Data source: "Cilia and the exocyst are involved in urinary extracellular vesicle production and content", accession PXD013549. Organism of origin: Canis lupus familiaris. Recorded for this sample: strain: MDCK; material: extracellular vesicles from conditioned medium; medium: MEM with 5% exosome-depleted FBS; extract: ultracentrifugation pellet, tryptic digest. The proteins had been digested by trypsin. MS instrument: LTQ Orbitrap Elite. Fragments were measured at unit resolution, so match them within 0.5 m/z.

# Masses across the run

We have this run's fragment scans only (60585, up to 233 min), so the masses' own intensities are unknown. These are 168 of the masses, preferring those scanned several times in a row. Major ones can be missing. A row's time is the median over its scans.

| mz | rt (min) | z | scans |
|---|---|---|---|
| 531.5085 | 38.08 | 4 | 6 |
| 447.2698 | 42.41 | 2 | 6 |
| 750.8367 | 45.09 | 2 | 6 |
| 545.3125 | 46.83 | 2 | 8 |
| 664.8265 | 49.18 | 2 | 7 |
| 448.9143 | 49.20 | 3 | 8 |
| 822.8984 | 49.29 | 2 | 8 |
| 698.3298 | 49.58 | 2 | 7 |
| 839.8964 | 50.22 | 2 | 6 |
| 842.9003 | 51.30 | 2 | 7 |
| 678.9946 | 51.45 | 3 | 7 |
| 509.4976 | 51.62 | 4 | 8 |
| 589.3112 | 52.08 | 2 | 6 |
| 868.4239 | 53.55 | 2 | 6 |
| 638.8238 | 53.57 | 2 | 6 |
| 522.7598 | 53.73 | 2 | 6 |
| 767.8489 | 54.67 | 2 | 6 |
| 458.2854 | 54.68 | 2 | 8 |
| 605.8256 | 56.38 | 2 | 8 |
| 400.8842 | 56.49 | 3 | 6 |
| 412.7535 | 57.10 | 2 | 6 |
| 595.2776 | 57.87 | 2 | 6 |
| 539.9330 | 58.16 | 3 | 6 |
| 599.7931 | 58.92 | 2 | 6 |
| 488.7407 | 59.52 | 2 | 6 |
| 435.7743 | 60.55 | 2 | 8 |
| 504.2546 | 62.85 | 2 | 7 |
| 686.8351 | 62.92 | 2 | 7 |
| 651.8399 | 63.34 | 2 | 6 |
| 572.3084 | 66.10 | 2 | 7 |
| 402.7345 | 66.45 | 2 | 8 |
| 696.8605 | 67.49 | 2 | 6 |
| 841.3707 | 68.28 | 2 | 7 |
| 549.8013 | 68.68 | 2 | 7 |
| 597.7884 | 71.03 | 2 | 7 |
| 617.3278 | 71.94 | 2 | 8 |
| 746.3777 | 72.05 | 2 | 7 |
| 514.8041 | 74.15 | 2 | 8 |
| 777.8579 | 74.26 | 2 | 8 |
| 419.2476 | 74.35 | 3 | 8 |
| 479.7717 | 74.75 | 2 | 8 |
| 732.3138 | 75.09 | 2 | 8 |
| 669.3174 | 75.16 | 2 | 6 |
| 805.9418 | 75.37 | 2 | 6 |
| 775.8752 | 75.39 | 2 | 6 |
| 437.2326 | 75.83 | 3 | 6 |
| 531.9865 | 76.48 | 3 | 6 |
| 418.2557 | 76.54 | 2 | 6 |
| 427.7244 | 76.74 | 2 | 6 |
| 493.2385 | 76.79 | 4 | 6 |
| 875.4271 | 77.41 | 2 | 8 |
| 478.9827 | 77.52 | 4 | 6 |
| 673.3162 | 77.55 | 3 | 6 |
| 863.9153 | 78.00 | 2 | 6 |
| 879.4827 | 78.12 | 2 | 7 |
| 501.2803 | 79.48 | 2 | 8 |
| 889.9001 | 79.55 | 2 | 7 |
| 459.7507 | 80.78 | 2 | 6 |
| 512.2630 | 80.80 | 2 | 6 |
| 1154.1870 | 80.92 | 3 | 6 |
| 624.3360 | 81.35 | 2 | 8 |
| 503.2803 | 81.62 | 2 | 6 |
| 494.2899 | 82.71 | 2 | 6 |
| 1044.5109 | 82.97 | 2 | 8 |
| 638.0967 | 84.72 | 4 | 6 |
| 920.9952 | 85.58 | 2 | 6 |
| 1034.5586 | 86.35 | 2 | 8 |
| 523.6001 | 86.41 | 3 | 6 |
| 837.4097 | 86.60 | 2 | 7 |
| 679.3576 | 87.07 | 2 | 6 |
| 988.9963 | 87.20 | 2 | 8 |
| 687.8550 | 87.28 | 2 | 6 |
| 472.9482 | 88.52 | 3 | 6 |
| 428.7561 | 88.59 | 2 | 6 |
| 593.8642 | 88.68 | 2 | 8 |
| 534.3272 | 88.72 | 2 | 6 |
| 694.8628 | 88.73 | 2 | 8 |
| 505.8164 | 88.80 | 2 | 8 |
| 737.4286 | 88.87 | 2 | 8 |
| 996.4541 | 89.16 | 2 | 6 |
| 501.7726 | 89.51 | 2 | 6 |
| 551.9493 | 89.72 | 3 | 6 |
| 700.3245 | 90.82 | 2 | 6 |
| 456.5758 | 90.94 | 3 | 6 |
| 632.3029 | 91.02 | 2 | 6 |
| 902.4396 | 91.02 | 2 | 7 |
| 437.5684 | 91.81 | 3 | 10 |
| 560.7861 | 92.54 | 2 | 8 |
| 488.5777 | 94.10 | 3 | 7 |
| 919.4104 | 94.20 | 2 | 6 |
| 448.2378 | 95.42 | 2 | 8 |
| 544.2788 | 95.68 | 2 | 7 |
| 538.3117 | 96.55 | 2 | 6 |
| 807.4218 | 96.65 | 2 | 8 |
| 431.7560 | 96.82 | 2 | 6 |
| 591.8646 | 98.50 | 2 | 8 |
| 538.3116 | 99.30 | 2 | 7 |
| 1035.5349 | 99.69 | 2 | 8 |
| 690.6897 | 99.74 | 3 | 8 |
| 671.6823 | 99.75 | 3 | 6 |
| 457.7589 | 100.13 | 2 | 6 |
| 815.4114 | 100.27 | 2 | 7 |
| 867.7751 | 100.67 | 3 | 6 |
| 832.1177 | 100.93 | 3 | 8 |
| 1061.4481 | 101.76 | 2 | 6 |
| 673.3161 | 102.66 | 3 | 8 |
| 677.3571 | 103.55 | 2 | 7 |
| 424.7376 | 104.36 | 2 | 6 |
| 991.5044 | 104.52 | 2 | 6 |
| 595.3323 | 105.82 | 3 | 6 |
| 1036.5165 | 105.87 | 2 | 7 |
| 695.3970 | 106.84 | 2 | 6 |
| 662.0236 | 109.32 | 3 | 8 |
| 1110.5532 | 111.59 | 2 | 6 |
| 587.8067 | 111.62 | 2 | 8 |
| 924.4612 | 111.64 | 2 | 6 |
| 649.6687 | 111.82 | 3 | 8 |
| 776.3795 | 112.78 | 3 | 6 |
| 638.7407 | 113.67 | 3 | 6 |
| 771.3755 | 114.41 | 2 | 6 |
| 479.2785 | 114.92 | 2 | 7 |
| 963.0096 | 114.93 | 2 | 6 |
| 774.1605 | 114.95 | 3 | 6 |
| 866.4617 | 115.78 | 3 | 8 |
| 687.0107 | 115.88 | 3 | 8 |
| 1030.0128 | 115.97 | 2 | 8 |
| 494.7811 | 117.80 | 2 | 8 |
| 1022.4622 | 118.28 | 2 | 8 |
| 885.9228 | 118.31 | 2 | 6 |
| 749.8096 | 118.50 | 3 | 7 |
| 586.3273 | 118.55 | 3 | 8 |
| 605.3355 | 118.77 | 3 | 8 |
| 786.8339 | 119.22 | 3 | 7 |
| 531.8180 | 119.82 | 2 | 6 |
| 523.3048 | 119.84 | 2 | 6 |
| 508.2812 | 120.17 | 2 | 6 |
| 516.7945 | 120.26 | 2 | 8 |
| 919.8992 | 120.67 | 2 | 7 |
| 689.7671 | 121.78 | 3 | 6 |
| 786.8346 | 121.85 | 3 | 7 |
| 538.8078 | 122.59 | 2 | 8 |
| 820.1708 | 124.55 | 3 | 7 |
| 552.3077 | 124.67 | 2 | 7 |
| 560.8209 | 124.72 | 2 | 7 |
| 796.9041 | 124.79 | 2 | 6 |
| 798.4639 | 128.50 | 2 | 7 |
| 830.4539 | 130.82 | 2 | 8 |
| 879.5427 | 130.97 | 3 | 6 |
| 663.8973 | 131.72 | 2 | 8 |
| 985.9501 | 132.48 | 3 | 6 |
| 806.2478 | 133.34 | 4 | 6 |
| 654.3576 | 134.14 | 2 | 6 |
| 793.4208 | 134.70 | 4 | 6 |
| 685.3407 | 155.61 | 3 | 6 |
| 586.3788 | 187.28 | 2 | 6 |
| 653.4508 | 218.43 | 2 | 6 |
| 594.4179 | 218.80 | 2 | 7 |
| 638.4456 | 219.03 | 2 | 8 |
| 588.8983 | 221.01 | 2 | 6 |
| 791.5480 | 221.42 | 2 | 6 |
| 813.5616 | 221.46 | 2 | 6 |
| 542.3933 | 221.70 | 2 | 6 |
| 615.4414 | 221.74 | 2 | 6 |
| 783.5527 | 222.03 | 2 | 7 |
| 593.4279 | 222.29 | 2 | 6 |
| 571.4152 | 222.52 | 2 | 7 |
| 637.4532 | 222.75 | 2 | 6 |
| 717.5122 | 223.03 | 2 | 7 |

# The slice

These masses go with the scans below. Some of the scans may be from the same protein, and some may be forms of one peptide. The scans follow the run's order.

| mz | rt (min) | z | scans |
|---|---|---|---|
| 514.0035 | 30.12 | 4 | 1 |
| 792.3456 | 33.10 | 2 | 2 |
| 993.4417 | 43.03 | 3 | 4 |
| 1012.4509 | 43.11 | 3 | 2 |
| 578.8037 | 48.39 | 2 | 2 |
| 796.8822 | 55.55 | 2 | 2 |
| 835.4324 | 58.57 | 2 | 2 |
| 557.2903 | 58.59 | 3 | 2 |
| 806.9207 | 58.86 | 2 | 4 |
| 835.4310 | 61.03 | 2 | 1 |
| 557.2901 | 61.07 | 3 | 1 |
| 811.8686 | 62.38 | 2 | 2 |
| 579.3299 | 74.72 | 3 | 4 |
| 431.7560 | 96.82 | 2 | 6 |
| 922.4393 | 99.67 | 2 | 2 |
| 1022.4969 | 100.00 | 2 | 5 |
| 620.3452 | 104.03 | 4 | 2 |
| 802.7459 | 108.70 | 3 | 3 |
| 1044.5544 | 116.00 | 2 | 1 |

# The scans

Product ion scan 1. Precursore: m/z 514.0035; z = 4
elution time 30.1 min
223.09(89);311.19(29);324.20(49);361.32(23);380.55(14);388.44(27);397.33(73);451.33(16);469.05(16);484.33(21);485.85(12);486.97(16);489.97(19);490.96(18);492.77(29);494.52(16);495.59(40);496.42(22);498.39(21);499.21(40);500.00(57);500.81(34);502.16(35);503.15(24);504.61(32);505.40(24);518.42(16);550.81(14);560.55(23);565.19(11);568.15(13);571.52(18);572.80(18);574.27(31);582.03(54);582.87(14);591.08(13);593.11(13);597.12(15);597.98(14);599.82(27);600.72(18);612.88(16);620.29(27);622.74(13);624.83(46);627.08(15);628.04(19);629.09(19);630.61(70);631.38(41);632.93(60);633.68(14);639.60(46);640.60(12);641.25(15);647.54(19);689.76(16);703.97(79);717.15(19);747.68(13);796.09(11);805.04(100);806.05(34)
Peak identities:
y5++: 324.20
y9++: 574.27
y12++: 717.15
b3+: 311.19
b8++: 397.33
b10++: 518.42
b12++: 639.60
b13++: 703.97
b14++: 747.68
b15++: 805.04
y10++ or b12-H2O++: 630.61
Call: GPRPGRGDLEQNESDNRR
Estimated probability: 99%
From: Ras GTPase-activating protein-binding protein 2 (G3BP2, A0A8C0RLB6)

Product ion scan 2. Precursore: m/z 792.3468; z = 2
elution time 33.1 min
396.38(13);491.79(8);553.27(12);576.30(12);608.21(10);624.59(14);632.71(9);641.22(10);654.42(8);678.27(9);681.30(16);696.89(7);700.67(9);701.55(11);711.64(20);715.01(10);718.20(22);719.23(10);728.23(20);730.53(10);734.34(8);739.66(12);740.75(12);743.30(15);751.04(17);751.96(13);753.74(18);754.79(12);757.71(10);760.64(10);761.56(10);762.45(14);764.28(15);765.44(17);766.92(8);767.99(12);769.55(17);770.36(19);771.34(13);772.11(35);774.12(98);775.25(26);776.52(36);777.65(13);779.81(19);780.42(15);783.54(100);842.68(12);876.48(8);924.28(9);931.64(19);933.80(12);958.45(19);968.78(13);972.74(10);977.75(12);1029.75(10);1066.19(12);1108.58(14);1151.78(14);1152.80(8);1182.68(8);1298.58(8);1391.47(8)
Peak identities: none made
Call: no confident match

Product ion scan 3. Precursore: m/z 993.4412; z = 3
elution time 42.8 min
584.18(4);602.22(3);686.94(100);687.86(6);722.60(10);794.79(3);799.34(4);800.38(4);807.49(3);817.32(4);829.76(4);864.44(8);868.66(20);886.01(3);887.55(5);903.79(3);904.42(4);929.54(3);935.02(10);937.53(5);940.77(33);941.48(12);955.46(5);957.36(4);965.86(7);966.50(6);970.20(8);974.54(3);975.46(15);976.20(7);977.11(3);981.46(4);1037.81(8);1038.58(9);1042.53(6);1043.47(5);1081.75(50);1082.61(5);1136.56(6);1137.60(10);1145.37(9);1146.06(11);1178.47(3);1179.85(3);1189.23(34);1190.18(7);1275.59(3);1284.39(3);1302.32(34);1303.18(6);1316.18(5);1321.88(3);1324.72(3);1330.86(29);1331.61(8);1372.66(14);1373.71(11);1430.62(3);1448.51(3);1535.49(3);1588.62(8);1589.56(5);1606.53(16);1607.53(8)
Peak identities:
y7+: 807.49
y8+: 864.44
y11+: 1178.47
y12+: 1275.59
y13+: 1372.66
y13++: 686.94
y14++: 722.60
y19++: 937.53
y20++: 965.86
y22++: 1037.81
y23++: 1081.75
y24++: 1145.37
y25++: 1189.23
y27++: 1302.32
y27+++: 868.66
y28++: 1330.86
y29+++: 940.77
b6+: 602.22
b8+: 817.32
b9+: 904.42
b17+: 1535.49
b18+: 1606.53
b28++: 1324.72
y9-H2O+: 975.46
b6-H2O+: 584.18
b8-H2O+: 799.34
b18-H2O+: 1588.62
y13+ isotope: 1373.71
b18-H2O+ isotope: 1589.56
b18+ isotope: 1607.53
Call: ASC(+57.02)GPESQSSGGSQGSAAPPGKEGPYSEPSK
Estimated probability: 99%
From: PALM2 and AKAP2 fusion (PALM2AKAP2, A0A8I3NMJ8)

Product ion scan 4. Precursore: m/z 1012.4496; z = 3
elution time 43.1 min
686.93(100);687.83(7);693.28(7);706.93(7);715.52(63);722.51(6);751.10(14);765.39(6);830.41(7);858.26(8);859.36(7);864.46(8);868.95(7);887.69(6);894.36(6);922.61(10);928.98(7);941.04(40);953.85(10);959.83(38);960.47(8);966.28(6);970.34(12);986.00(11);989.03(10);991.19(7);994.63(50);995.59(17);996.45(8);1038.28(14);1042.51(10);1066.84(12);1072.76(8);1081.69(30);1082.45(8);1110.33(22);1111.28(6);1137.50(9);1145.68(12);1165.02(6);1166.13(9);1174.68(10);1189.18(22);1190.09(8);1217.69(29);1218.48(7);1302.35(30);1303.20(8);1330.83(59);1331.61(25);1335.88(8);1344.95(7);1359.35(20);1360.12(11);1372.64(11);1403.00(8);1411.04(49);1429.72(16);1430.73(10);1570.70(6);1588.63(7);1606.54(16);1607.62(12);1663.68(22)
Peak identities:
y8+: 864.46
y13+: 1429.72
y13++: 715.52
y14++: 751.10
y18++: 922.61
y19++: 966.28
y20++: 994.63
y22++: 1066.84
y23++: 1110.33
y25++: 1217.69
y27++: 1330.83
y27+++: 887.69
y28++: 1359.35
y29+++: 959.83
y30+++: 989.03
b10+: 991.19
b18+: 1606.54
y6-NH3+: 693.28
y24-H2O++: 1165.02
b18-H2O+: 1588.63
y13+ isotope: 1430.73
b18+ isotope: 1607.62
Call: ASC(+57.02)GPESQSSGGSQGSAAPPGK(+57.02)EGPYSEPSK
Estimated probability: 15%
Also possible: ASC(+57.02)GPESQSSGGSQGSAAPPGKEGPYSE(+57.02)PSK (10%); ASC(+57.02)GPESQSSGGSQGSAAPPGKE(+57.02)GPYSEPSK (5%); (+57.02)-ASC(+57.02)GPESQSSGGSQGSAAPPGKEGPYSEPSK (5%)
The site of the modification is ambiguous.
From: PALM2 and AKAP2 fusion (PALM2AKAP2, A0A8I3NMJ8), if the peptide is right

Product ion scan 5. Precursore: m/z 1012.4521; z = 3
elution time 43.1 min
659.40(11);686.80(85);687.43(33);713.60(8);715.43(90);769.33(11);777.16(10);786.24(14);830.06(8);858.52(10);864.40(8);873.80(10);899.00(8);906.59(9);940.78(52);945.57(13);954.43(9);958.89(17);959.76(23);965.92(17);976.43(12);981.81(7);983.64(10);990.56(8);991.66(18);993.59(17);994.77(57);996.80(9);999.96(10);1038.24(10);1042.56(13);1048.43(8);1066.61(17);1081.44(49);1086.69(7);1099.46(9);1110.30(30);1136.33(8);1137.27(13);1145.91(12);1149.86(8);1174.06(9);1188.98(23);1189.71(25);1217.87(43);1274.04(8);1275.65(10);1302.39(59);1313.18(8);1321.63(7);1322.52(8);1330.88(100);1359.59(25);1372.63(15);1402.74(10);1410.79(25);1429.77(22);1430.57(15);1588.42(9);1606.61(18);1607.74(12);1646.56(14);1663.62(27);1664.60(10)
Peak identities:
y8+: 864.40
y9+: 993.59
y12+: 1275.65
y13+: 1372.63
y13++: 686.80
y17++: 830.06
y20++: 965.92
y21++: 994.77
y22++: 1038.24
y23++: 1081.44
y24++: 1145.91
y25++: 1188.98
y27++: 1302.39
y28++: 1330.88
y29++: 1410.79
y29+++: 940.78
b6+: 659.40
b10+: 1048.43
b18+: 1663.62
b23++: 1086.69
y9-NH3+: 976.43
y28-H2O++: 1321.63
b14-H2O+: 1359.59
b18+ isotope: 1664.60
Call: (+57.02)-ASC(+57.02)GPESQSSGGSQGSAAPPGKEGPYSEPSK
Estimated probability: 25%
From: PALM2 and AKAP2 fusion (PALM2AKAP2, A0A8I3NMJ8), if the peptide is right

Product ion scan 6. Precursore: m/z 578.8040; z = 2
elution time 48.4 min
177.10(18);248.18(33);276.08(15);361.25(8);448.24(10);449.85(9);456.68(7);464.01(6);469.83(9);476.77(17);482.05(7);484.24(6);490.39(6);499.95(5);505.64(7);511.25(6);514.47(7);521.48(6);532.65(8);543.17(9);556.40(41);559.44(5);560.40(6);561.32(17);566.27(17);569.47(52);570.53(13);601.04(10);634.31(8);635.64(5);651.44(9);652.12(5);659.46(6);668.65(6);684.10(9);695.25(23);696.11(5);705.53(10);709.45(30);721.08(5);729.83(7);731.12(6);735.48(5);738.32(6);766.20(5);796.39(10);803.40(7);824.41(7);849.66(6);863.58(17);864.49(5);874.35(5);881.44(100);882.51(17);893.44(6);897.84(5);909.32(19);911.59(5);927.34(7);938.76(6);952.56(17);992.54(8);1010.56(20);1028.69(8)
Peak identities:
y3+: 361.25
y6+: 709.45
y7+: 824.41
y8+: 881.44
y9+: 952.56
y9++: 476.77
b2+: 276.08
b4+: 448.24
b7+: 796.39
b9+: 1010.56
y8-H2O+: 863.58
b9-H2O+: 992.54
a1+: 177.10
y2+ or a2+: 248.18
precursor-H2O++: 569.47
y8+ isotope: 882.51
Call: (+57.02)-FAGDKGYLTK
Estimated probability: 80%
From: Protein S100-A10 (S100A10, A0A8C0MWD1), if the peptide is right

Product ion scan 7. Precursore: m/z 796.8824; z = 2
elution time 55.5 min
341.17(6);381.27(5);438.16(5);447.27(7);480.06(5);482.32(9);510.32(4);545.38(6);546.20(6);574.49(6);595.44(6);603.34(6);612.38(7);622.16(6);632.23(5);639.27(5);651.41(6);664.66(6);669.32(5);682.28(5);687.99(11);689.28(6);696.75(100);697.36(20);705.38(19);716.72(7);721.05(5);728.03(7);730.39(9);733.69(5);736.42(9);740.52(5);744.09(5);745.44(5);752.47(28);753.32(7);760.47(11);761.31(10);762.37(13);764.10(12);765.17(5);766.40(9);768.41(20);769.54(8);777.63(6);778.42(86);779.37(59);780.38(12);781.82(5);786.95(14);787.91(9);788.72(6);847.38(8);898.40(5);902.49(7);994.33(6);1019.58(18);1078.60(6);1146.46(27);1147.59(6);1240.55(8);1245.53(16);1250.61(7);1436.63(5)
Peak identities: none made
Call: unassigned

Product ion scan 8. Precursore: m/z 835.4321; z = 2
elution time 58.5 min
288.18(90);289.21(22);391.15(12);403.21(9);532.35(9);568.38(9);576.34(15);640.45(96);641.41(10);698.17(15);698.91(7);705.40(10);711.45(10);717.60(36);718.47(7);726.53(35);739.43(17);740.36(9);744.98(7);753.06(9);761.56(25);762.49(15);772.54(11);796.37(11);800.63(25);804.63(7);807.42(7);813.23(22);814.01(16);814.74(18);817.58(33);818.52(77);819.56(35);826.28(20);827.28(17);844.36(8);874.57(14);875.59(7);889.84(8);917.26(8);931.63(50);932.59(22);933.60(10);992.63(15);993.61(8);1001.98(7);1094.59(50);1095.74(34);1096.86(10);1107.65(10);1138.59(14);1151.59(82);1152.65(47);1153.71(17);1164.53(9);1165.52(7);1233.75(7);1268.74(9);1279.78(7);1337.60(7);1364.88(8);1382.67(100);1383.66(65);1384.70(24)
Peak identities:
y2+: 288.18
y3+: 403.21
y4+: 532.35
y5+: 717.60
y6+: 818.52
y7+: 931.63
y8+: 1094.59
y9+: 1151.59
y10+: 1279.78
y10++: 640.45
y11++: 698.17
y12++: 726.53
b4+: 391.15
b6+: 576.34
b7+: 739.43
b10+: 1138.59
b12+: 1382.67
b12-H2O+: 1364.88
precursor-H2O++: 826.28
y5+ isotope: 718.47
b7+ isotope: 740.36
y6+ isotope: 819.56
y7+ isotope: 932.59
y8+ isotope: 1095.74
y9+ isotope: 1152.65
b12+ isotope: 1383.66
Call: FAGDKGYLTK(+57.02)EDLR
Estimated probability: 70%
From: Protein S100-A10 (S100A10, A0A8C0MWD1), if the peptide is right

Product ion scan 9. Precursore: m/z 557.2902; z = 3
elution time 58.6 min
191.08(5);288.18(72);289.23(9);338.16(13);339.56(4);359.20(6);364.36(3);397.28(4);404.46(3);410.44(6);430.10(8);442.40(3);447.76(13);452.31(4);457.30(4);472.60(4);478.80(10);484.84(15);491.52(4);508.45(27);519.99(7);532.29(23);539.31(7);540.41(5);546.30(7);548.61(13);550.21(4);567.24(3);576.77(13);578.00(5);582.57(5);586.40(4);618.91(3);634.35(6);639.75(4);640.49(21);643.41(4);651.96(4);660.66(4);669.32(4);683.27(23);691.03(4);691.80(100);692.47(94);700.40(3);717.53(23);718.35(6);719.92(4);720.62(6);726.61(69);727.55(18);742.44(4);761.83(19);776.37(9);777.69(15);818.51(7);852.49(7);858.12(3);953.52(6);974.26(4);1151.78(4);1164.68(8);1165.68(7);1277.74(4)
Peak identities:
y2+: 288.18
y4+: 532.29
y5+: 717.53
y6+: 818.51
y9+: 1151.78
y9++: 576.77
y10++: 640.49
y12++: 726.61
y12+++: 484.84
y13++: 761.83
y13+++: 508.45
b8+: 852.49
b9+: 953.52
b11++: 634.35
b12++: 691.80
y5-NH3+: 700.40
y12-H2O+++: 478.80
a2+: 191.08
b12-H2O++ or b12-NH3++: 683.27
y5+ isotope: 718.35
Call: FAGDKGYLTK(+57.02)EDLR
Estimated probability: 70%
From: Protein S100-A10 (S100A10, A0A8C0MWD1), if the peptide is right

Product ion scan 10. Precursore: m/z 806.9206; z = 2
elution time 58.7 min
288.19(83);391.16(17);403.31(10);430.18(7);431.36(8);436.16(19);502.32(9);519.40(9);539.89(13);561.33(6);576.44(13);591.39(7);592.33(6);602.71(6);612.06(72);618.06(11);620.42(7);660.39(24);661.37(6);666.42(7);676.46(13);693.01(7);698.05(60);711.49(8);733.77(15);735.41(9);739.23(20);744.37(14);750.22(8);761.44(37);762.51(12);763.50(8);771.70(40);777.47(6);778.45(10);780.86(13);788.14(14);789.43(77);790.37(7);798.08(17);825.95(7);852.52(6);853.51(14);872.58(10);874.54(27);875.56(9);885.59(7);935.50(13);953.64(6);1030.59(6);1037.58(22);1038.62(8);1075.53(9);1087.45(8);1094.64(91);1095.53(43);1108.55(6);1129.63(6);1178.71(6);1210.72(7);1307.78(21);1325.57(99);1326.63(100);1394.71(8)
Peak identities:
y2+: 288.19
y3+: 403.31
y5+: 660.39
y6+: 761.44
y7+: 874.54
y8+: 1037.58
y9+: 1094.64
y10++: 612.06
y12+: 1394.71
y12++: 698.05
b4+: 391.16
b6+: 576.44
b7+: 739.23
b8+: 852.52
b9+: 953.64
b11+: 1210.72
b12+: 1325.57
y6-NH3+: 744.37
b5-NH3+: 502.32
b9-H2O+: 935.50
b5+ or y8++: 519.40
precursor-H2O++: 798.08
y5+ isotope: 661.37
y6+ isotope: 762.51
y7+ isotope: 875.56
y8+ isotope: 1038.62
y9+ isotope: 1095.53
b12+ isotope: 1326.63
Call: FAGDKGYLTKEDLR
Estimated probability: 99%
From: Protein S100-A10 (S100A10, A0A8C0MWD1)

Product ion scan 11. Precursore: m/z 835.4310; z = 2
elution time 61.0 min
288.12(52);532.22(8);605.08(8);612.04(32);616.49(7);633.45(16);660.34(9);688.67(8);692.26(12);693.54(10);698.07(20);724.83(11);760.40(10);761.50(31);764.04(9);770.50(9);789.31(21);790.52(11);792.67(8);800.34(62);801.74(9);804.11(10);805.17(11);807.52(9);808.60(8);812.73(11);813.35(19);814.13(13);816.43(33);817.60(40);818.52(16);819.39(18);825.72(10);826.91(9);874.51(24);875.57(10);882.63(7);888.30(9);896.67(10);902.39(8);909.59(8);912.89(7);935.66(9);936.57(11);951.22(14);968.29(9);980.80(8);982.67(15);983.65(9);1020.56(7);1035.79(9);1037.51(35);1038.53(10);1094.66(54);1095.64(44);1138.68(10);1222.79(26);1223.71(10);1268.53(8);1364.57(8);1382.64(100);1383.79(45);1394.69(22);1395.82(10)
Relative to scan 10, this peptide measures about 57.02 Da heavier. The peaks in common include scan 10's y5+, y6+, y7+, y8+, y9+, y10++, y12+ and y12++. Shifted by that mass: scan 10's b6+ to 633.45, b8+ to 909.59, b12+ to 1382.64.
Peak identities:
y2+: 288.12
y4+: 532.22
y5+: 660.34
y6+: 761.50
y7+: 874.51
y8+: 1037.51
y9+: 1094.66
y10+: 1222.79
y10++: 612.04
y12+: 1394.69
y12++: 698.07
b6+: 633.45
b8+: 909.59
b10+: 1138.68
b12+: 1382.64
y8-NH3+: 1020.56
b6-NH3+: 616.49
b12-H2O+: 1364.57
a6+: 605.08
y7+ isotope: 875.57
y8+ isotope: 1038.53
y9+ isotope: 1095.64
y10+ isotope: 1223.71
b12+ isotope: 1383.79
y12+ isotope: 1395.82
Call: (+57.02)-FAGDKGYLTKEDLR
Estimated probability: 70%
From: Protein S100-A10 (S100A10, A0A8C0MWD1), if the peptide is right

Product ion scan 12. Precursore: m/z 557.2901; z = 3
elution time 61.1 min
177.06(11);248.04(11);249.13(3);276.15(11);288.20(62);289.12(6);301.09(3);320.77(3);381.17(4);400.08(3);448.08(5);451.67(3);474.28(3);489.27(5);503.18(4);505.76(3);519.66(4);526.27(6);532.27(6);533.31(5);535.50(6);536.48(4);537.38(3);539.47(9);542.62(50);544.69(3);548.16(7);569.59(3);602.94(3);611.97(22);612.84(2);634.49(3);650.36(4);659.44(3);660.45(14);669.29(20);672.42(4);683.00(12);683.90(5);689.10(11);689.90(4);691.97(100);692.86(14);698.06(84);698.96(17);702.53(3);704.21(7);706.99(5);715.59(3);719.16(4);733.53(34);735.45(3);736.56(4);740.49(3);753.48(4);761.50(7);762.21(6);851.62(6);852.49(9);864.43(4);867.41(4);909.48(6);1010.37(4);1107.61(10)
Relative to scan 10, this peptide measures about 57.02 Da heavier. Recurring here: that scan's y2+, y5+, y6+, y10++ and y12++. Shifted by that mass: that scan's b8+ to 909.48.
Peak identities:
y2+: 288.20
y4+: 532.27
y5+: 660.45
y6+: 761.50
y10++: 611.97
y11++: 669.29
y12++: 698.06
y13++: 733.53
b2+: 276.15
b8+: 909.48
b9++: 505.76
b11++: 634.49
b12++: 691.97
y12-H2O++: 689.10
b12-H2O++: 683.00
a1+: 177.06
a2+: 248.04
Call: (+57.02)-FAGDKGYLTKEDLR
Estimated probability: 70%
From: Protein S100-A10 (S100A10, A0A8C0MWD1), if the peptide is right

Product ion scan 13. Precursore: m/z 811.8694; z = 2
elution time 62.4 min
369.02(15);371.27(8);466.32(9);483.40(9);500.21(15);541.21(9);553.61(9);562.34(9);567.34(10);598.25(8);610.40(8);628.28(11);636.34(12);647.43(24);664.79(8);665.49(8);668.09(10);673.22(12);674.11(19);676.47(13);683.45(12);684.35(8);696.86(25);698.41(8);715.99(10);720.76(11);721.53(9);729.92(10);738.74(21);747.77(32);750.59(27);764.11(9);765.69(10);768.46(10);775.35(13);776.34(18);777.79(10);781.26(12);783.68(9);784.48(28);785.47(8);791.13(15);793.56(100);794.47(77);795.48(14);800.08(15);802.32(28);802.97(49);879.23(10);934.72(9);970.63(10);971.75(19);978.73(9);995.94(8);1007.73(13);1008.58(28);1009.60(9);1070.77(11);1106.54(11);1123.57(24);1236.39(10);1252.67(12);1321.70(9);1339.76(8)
Peak identities:
y3+: 371.27
y6+: 750.59
y8+: 1008.58
y12++: 747.77
b10+: 1252.67
b11+: 1339.76
b5-NH3+: 598.25
b11-H2O+: 1321.70
b4-NH3+ or y4-NH3+: 483.40
b4+ or y4+: 500.21
y9++ or b9++: 562.34
b9-NH3+ or y9-NH3+: 1106.54
y9+ or b9+: 1123.57
precursor-H2O++: 802.97
y8+ isotope: 1009.60
Call: EEQLDEEHLESHK
Estimated probability: 99%
From: PALM2 and AKAP2 fusion (PALM2AKAP2, A0A8I3NMJ8)

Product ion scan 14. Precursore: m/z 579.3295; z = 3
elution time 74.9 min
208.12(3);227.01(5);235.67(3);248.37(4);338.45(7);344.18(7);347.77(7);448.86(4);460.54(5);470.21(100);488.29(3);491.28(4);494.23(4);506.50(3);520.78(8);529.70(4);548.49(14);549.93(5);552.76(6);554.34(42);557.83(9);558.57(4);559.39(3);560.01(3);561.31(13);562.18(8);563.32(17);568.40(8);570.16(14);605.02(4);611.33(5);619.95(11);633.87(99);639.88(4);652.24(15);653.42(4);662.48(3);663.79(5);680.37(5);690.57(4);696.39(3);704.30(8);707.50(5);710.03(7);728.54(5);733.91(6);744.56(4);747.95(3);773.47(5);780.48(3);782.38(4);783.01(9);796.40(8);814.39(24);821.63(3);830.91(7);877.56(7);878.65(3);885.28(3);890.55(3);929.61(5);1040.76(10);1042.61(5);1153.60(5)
Peak identities:
y9++: 520.78
y10+: 1153.60
y11++: 633.87
y13++: 733.91
b4+: 470.21
b6+: 696.39
y10-H2O++: 568.40
Call: LRSLLLADSFLC(+57.02)SLK
Estimated probability: 70%
From: Proteasome subunit beta type-4 (PSMB4, A0A8P0PSK6), if the peptide is right

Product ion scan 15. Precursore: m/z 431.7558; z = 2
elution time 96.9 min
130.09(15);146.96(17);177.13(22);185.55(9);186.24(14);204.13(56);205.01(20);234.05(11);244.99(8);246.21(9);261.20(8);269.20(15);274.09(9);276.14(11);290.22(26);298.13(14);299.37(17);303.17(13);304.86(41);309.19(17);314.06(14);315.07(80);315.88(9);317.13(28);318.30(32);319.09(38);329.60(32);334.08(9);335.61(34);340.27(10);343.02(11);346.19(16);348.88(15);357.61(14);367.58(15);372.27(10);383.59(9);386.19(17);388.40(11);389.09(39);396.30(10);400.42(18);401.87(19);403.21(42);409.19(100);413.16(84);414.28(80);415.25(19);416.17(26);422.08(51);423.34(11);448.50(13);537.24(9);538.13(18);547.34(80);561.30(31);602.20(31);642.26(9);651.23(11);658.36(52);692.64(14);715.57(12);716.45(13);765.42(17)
Peak identities:
y1+: 146.96
y2+: 204.13
y3+: 319.09
y7++: 403.21
b3+: 318.30
b7+: 716.45
y1-NH3+: 130.09
a3+: 290.22
Call: GLFIIDGK
Estimated probability: 75%
From: Peroxiredoxin-2 (PRDX2, A0A8C0NTH2), if the peptide is right

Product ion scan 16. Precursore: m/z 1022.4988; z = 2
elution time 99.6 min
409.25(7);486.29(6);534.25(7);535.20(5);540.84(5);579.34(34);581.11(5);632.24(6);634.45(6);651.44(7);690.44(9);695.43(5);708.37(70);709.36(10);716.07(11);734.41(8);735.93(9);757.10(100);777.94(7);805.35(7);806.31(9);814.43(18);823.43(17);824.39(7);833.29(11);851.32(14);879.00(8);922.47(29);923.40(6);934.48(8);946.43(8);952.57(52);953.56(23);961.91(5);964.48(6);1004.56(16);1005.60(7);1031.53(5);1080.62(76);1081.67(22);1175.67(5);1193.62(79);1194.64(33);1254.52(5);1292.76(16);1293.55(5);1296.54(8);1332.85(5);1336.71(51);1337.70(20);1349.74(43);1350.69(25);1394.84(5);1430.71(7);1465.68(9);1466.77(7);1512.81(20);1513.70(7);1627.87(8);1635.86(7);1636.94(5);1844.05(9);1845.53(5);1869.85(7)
Peak identities:
y3+: 409.25
y5+: 579.34
y6+: 708.37
y7+: 823.43
y8+: 952.57
y9+: 1080.62
y9++: 540.84
y10+: 1193.62
y11+: 1292.76
y12+: 1349.74
y13+: 1512.81
y13++: 757.10
y14+: 1627.87
y14++: 814.43
y15++: 879.00
y16+: 1844.05
y16++: 922.47
b6+: 695.43
b8+: 851.32
b9+: 964.48
b12+: 1336.71
b13+: 1465.68
b15+: 1635.86
b17+: 1869.85
y6-H2O+: 690.44
y7-NH3+: 806.31
y8-H2O+: 934.48
y10-H2O+: 1175.67
y12-NH3+: 1332.85
b7-H2O+: 734.41
b8-H2O+: 833.29
b9-H2O+: 946.43
y6+ isotope: 709.36
y7+ isotope: 824.39
y8+ isotope: 953.56
y9+ isotope: 1081.67
y10+ isotope: 1194.64
b12+ isotope: 1337.70
y12+ isotope: 1350.69
b13+ isotope: 1466.77
y13+ isotope: 1513.70
b15+ isotope: 1636.94
Call: SLSEDYGVLKEDEGIAYR
Estimated probability: 99%
From: Peroxiredoxin-2 (PRDX2, A0A8C0NTH2)

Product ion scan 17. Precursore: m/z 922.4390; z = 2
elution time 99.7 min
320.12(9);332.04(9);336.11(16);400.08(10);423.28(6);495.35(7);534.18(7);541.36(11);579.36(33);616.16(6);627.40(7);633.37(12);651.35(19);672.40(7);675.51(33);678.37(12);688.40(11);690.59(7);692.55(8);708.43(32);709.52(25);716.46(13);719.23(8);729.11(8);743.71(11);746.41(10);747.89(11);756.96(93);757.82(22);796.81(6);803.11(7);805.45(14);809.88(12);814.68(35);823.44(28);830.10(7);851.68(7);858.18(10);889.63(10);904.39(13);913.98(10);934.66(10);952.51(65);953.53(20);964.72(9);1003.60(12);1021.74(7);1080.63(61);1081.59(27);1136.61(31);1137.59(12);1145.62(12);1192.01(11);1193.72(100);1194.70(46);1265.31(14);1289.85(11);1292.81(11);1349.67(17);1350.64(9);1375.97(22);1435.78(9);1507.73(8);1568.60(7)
Relative to scan 16, the neutral mass is about 200.12 Da lighter. Recurring here: scan 16's y7+, y8+, y9+, y10+, y11+, y12+, y13++ and y14++. Shifted by that mass: scan 16's b6+ to 495.35 (b4+ here), b8+ to 651.35 (b6+ here), b12+ to 1136.61 (b10+ here), b15+ to 1435.78 (b13+ here).
Peak identities:
y5+: 579.36
y6+: 708.43
y7+: 823.44
y8+: 952.51
y9+: 1080.63
y10+: 1193.72
y11+: 1292.81
y12+: 1349.67
y12++: 675.51
y13++: 756.96
y14++: 814.68
b3+: 332.04
b4+: 495.35
b6+: 651.35
b9+: 1021.74
b10+: 1136.61
b13+: 1435.78
b5-H2O+: 534.18
b7-H2O+: 746.41
b9-H2O+: 1003.60
b6-H2O+ or b11++: 633.37
y7-H2O+ or y14-H2O++: 805.45
y8+ isotope: 953.53
y9+ isotope: 1081.59
b10+ isotope: 1137.59
y10+ isotope: 1194.70
y12+ isotope: 1350.64
Call: SEDYGVLKEDEGIAYR
Estimated probability: 99%
From: Peroxiredoxin-2 (PRDX2, A0A8C0NTH2)

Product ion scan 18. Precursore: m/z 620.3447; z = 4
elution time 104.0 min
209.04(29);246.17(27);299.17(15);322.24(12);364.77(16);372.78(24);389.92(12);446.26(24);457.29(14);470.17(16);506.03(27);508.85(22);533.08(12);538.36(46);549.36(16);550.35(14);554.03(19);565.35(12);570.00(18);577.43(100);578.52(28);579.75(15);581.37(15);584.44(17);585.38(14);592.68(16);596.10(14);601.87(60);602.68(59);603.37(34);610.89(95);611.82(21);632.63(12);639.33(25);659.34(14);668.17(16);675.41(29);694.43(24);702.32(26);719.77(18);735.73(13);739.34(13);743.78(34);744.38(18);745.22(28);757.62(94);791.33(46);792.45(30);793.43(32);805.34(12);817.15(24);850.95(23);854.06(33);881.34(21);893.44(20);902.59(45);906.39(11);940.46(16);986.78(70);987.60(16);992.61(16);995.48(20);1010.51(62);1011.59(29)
Peak identities:
y2+: 246.17
y7++: 389.92
y8+: 893.44
y9+: 992.61
y12++: 632.63
y13++: 668.17
y15++: 805.34
y16++: 854.06
y17++: 902.59
y19++: 986.78
y22+++: 757.62
b2+: 209.04
b3+: 322.24
b7+: 675.41
b10++: 508.85
b14++: 694.43
b15++: 743.78
b16++: 793.43
b17++: 850.95
Call: AHIGKPAPPFQATAVVDGAFKEVK
Estimated probability: 99%
From: Peroxiredoxin-2 (PRDX2, A0A8C0NTH2)

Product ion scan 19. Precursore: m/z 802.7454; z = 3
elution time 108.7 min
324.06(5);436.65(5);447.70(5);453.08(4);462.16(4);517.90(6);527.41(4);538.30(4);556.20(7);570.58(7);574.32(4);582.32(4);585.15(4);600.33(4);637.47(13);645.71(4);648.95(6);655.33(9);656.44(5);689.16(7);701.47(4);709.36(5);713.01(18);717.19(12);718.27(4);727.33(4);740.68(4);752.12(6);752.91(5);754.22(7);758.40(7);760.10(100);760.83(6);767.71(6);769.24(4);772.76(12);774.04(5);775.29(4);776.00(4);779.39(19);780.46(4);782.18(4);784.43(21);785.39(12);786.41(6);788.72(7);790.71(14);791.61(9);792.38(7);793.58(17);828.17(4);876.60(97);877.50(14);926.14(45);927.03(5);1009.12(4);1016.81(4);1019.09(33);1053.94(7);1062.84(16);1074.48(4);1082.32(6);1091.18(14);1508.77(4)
Peak identities:
y10++: 600.33
y12++: 713.01
y15++: 876.60
y16++: 926.14
y17++: 1019.09
y18++: 1062.84
y19++: 1091.18
y20+++: 760.10
y21+++: 779.39
b6+: 556.20
b7+: 655.33
b6-H2O+: 538.30
b7-H2O+: 637.47
b14-NH3++: 717.19
b7+ isotope: 656.44
Call: AGPGSWVPTEPKELEENEVIPK
Estimated probability: 99%
From: Syndecan 4 (SDC4, A0A8C0TU12)

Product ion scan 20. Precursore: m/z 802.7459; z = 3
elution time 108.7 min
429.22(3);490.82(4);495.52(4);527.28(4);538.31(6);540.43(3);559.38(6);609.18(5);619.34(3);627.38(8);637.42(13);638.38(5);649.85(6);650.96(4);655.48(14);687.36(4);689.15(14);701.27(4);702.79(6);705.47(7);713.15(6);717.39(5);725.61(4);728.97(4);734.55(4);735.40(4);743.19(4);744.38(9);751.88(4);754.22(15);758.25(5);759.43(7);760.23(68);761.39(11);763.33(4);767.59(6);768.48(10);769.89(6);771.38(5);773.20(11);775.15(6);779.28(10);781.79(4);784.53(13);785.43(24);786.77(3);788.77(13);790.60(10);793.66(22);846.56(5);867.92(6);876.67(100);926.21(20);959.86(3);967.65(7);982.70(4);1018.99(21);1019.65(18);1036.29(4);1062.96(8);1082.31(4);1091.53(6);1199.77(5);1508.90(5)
The same precursor as scan 19 and at about the same time. Recurring here: scan 19's y12++, y15++, y16++, y17++, y18++, y20+++ and y21+++.
Peak identities:
y10+: 1199.77
y12++: 713.15
y15++: 876.67
y16++: 926.21
y17++: 1018.99
y18++: 1062.96
y20+++: 760.23
y21+++: 779.28
b11++: 540.43
b14++: 725.61
y13-H2O++: 768.48
y21-H2O+++: 773.20
b6-H2O+: 538.31
b7-H2O+: 637.42
b7+ or y11-H2O++: 655.48
b7-H2O+ isotope: 638.38
Call: AGPGSWVPTEPKELEENEVIPK
Estimated probability: 90%
From: Syndecan 4 (SDC4, A0A8C0TU12)

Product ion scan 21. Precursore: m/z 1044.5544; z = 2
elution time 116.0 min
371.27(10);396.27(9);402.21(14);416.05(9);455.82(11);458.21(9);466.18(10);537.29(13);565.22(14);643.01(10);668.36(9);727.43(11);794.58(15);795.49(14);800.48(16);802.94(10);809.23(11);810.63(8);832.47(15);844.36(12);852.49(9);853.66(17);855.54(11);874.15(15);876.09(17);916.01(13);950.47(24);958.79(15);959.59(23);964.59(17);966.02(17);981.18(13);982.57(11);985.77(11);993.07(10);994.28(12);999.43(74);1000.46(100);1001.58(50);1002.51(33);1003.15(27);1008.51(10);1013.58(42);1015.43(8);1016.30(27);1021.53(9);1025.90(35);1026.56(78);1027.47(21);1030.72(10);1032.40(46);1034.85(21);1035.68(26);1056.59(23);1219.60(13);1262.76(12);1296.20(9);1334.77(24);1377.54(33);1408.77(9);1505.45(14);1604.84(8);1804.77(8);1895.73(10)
Peak identities:
y4+: 537.29
y9+: 1032.40
y11+: 1262.76
y12+: 1377.54
y13+: 1505.45
y14+: 1604.84
y14++: 802.94
y15++: 852.49
y16+: 1804.77
y17++: 959.59
b10+: 1056.59
y9-NH3+: 1015.43
b5-H2O+: 466.18
b6-H2O+: 565.22
b8-NH3+: 809.23
a14+: 1408.77
precursor-H2O++: 1035.68
Call: AVLTVVKDDDPGILDQFSR
Estimated probability: 99%
From: PALM2 and AKAP2 fusion (PALM2AKAP2, A0A8I3NMJ8)

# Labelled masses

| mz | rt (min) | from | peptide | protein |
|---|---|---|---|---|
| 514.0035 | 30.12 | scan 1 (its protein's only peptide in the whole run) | GPRPGRGDLEQNESDNRR | G3BP2 (rests on one peptide) |
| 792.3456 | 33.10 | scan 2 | not assigned | - |
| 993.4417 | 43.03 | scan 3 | ASC(+57.02)GPESQSSGGSQGSAAPPGKEGPYSEPSK | PALM2AKAP2 |
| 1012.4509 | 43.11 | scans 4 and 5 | (+57.02)-ASC(+57.02)GPESQSSGGSQGSAAPPGKEGPYSEPSK (only a guess) | PALM2AKAP2, if the peptide is right |
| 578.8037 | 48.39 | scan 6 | (+57.02)-FAGDKGYLTK (uncertain) | S100A10, if the peptide is right |
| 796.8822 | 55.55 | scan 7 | not assigned | - |
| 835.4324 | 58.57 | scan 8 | FAGDKGYLTK(+57.02)EDLR (uncertain) | S100A10, if the peptide is right |
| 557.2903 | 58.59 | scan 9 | FAGDKGYLTK(+57.02)EDLR (uncertain) | S100A10, if the peptide is right |
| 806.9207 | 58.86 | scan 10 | FAGDKGYLTKEDLR | S100A10 |
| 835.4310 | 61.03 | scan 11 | (+57.02)-FAGDKGYLTKEDLR (uncertain) | S100A10, if the peptide is right |
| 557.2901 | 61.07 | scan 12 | (+57.02)-FAGDKGYLTKEDLR (uncertain) | S100A10, if the peptide is right |
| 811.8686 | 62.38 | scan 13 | EEQLDEEHLESHK | PALM2AKAP2 |
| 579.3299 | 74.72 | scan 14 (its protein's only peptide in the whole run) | LRSLLLADSFLC(+57.02)SLK (uncertain) | PSMB4, if the peptide is right (rests on one peptide) |
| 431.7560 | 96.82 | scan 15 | GLFIIDGK (uncertain) | PRDX2, if the peptide is right |
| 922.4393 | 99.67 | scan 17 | SEDYGVLKEDEGIAYR | PRDX2 |
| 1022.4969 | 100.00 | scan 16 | SLSEDYGVLKEDEGIAYR | PRDX2 |
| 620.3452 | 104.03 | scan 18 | AHIGKPAPPFQATAVVDGAFKEVK | PRDX2 |
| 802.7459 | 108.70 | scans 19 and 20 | AGPGSWVPTEPKELEENEVIPK | SDC4 |
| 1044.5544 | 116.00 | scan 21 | AVLTVVKDDDPGILDQFSR | PALM2AKAP2 |

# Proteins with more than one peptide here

- Scans 3, 13 and 21: 3 peptides of PALM2 and AKAP2 fusion (PALM2AKAP2, A0A8I3NMJ8). These scans cover residues 938-950, 1086-1116 and 1135-1153 of its 1554 residues. Scans 4 and 5 may belong here too.
- Scans 16, 17 and 18: 3 peptides of Peroxiredoxin-2 (PRDX2, A0A8C0NTH2). These scans cover residues 42-65 and 146-163 of its 234 residues. Scan 15 may belong here too.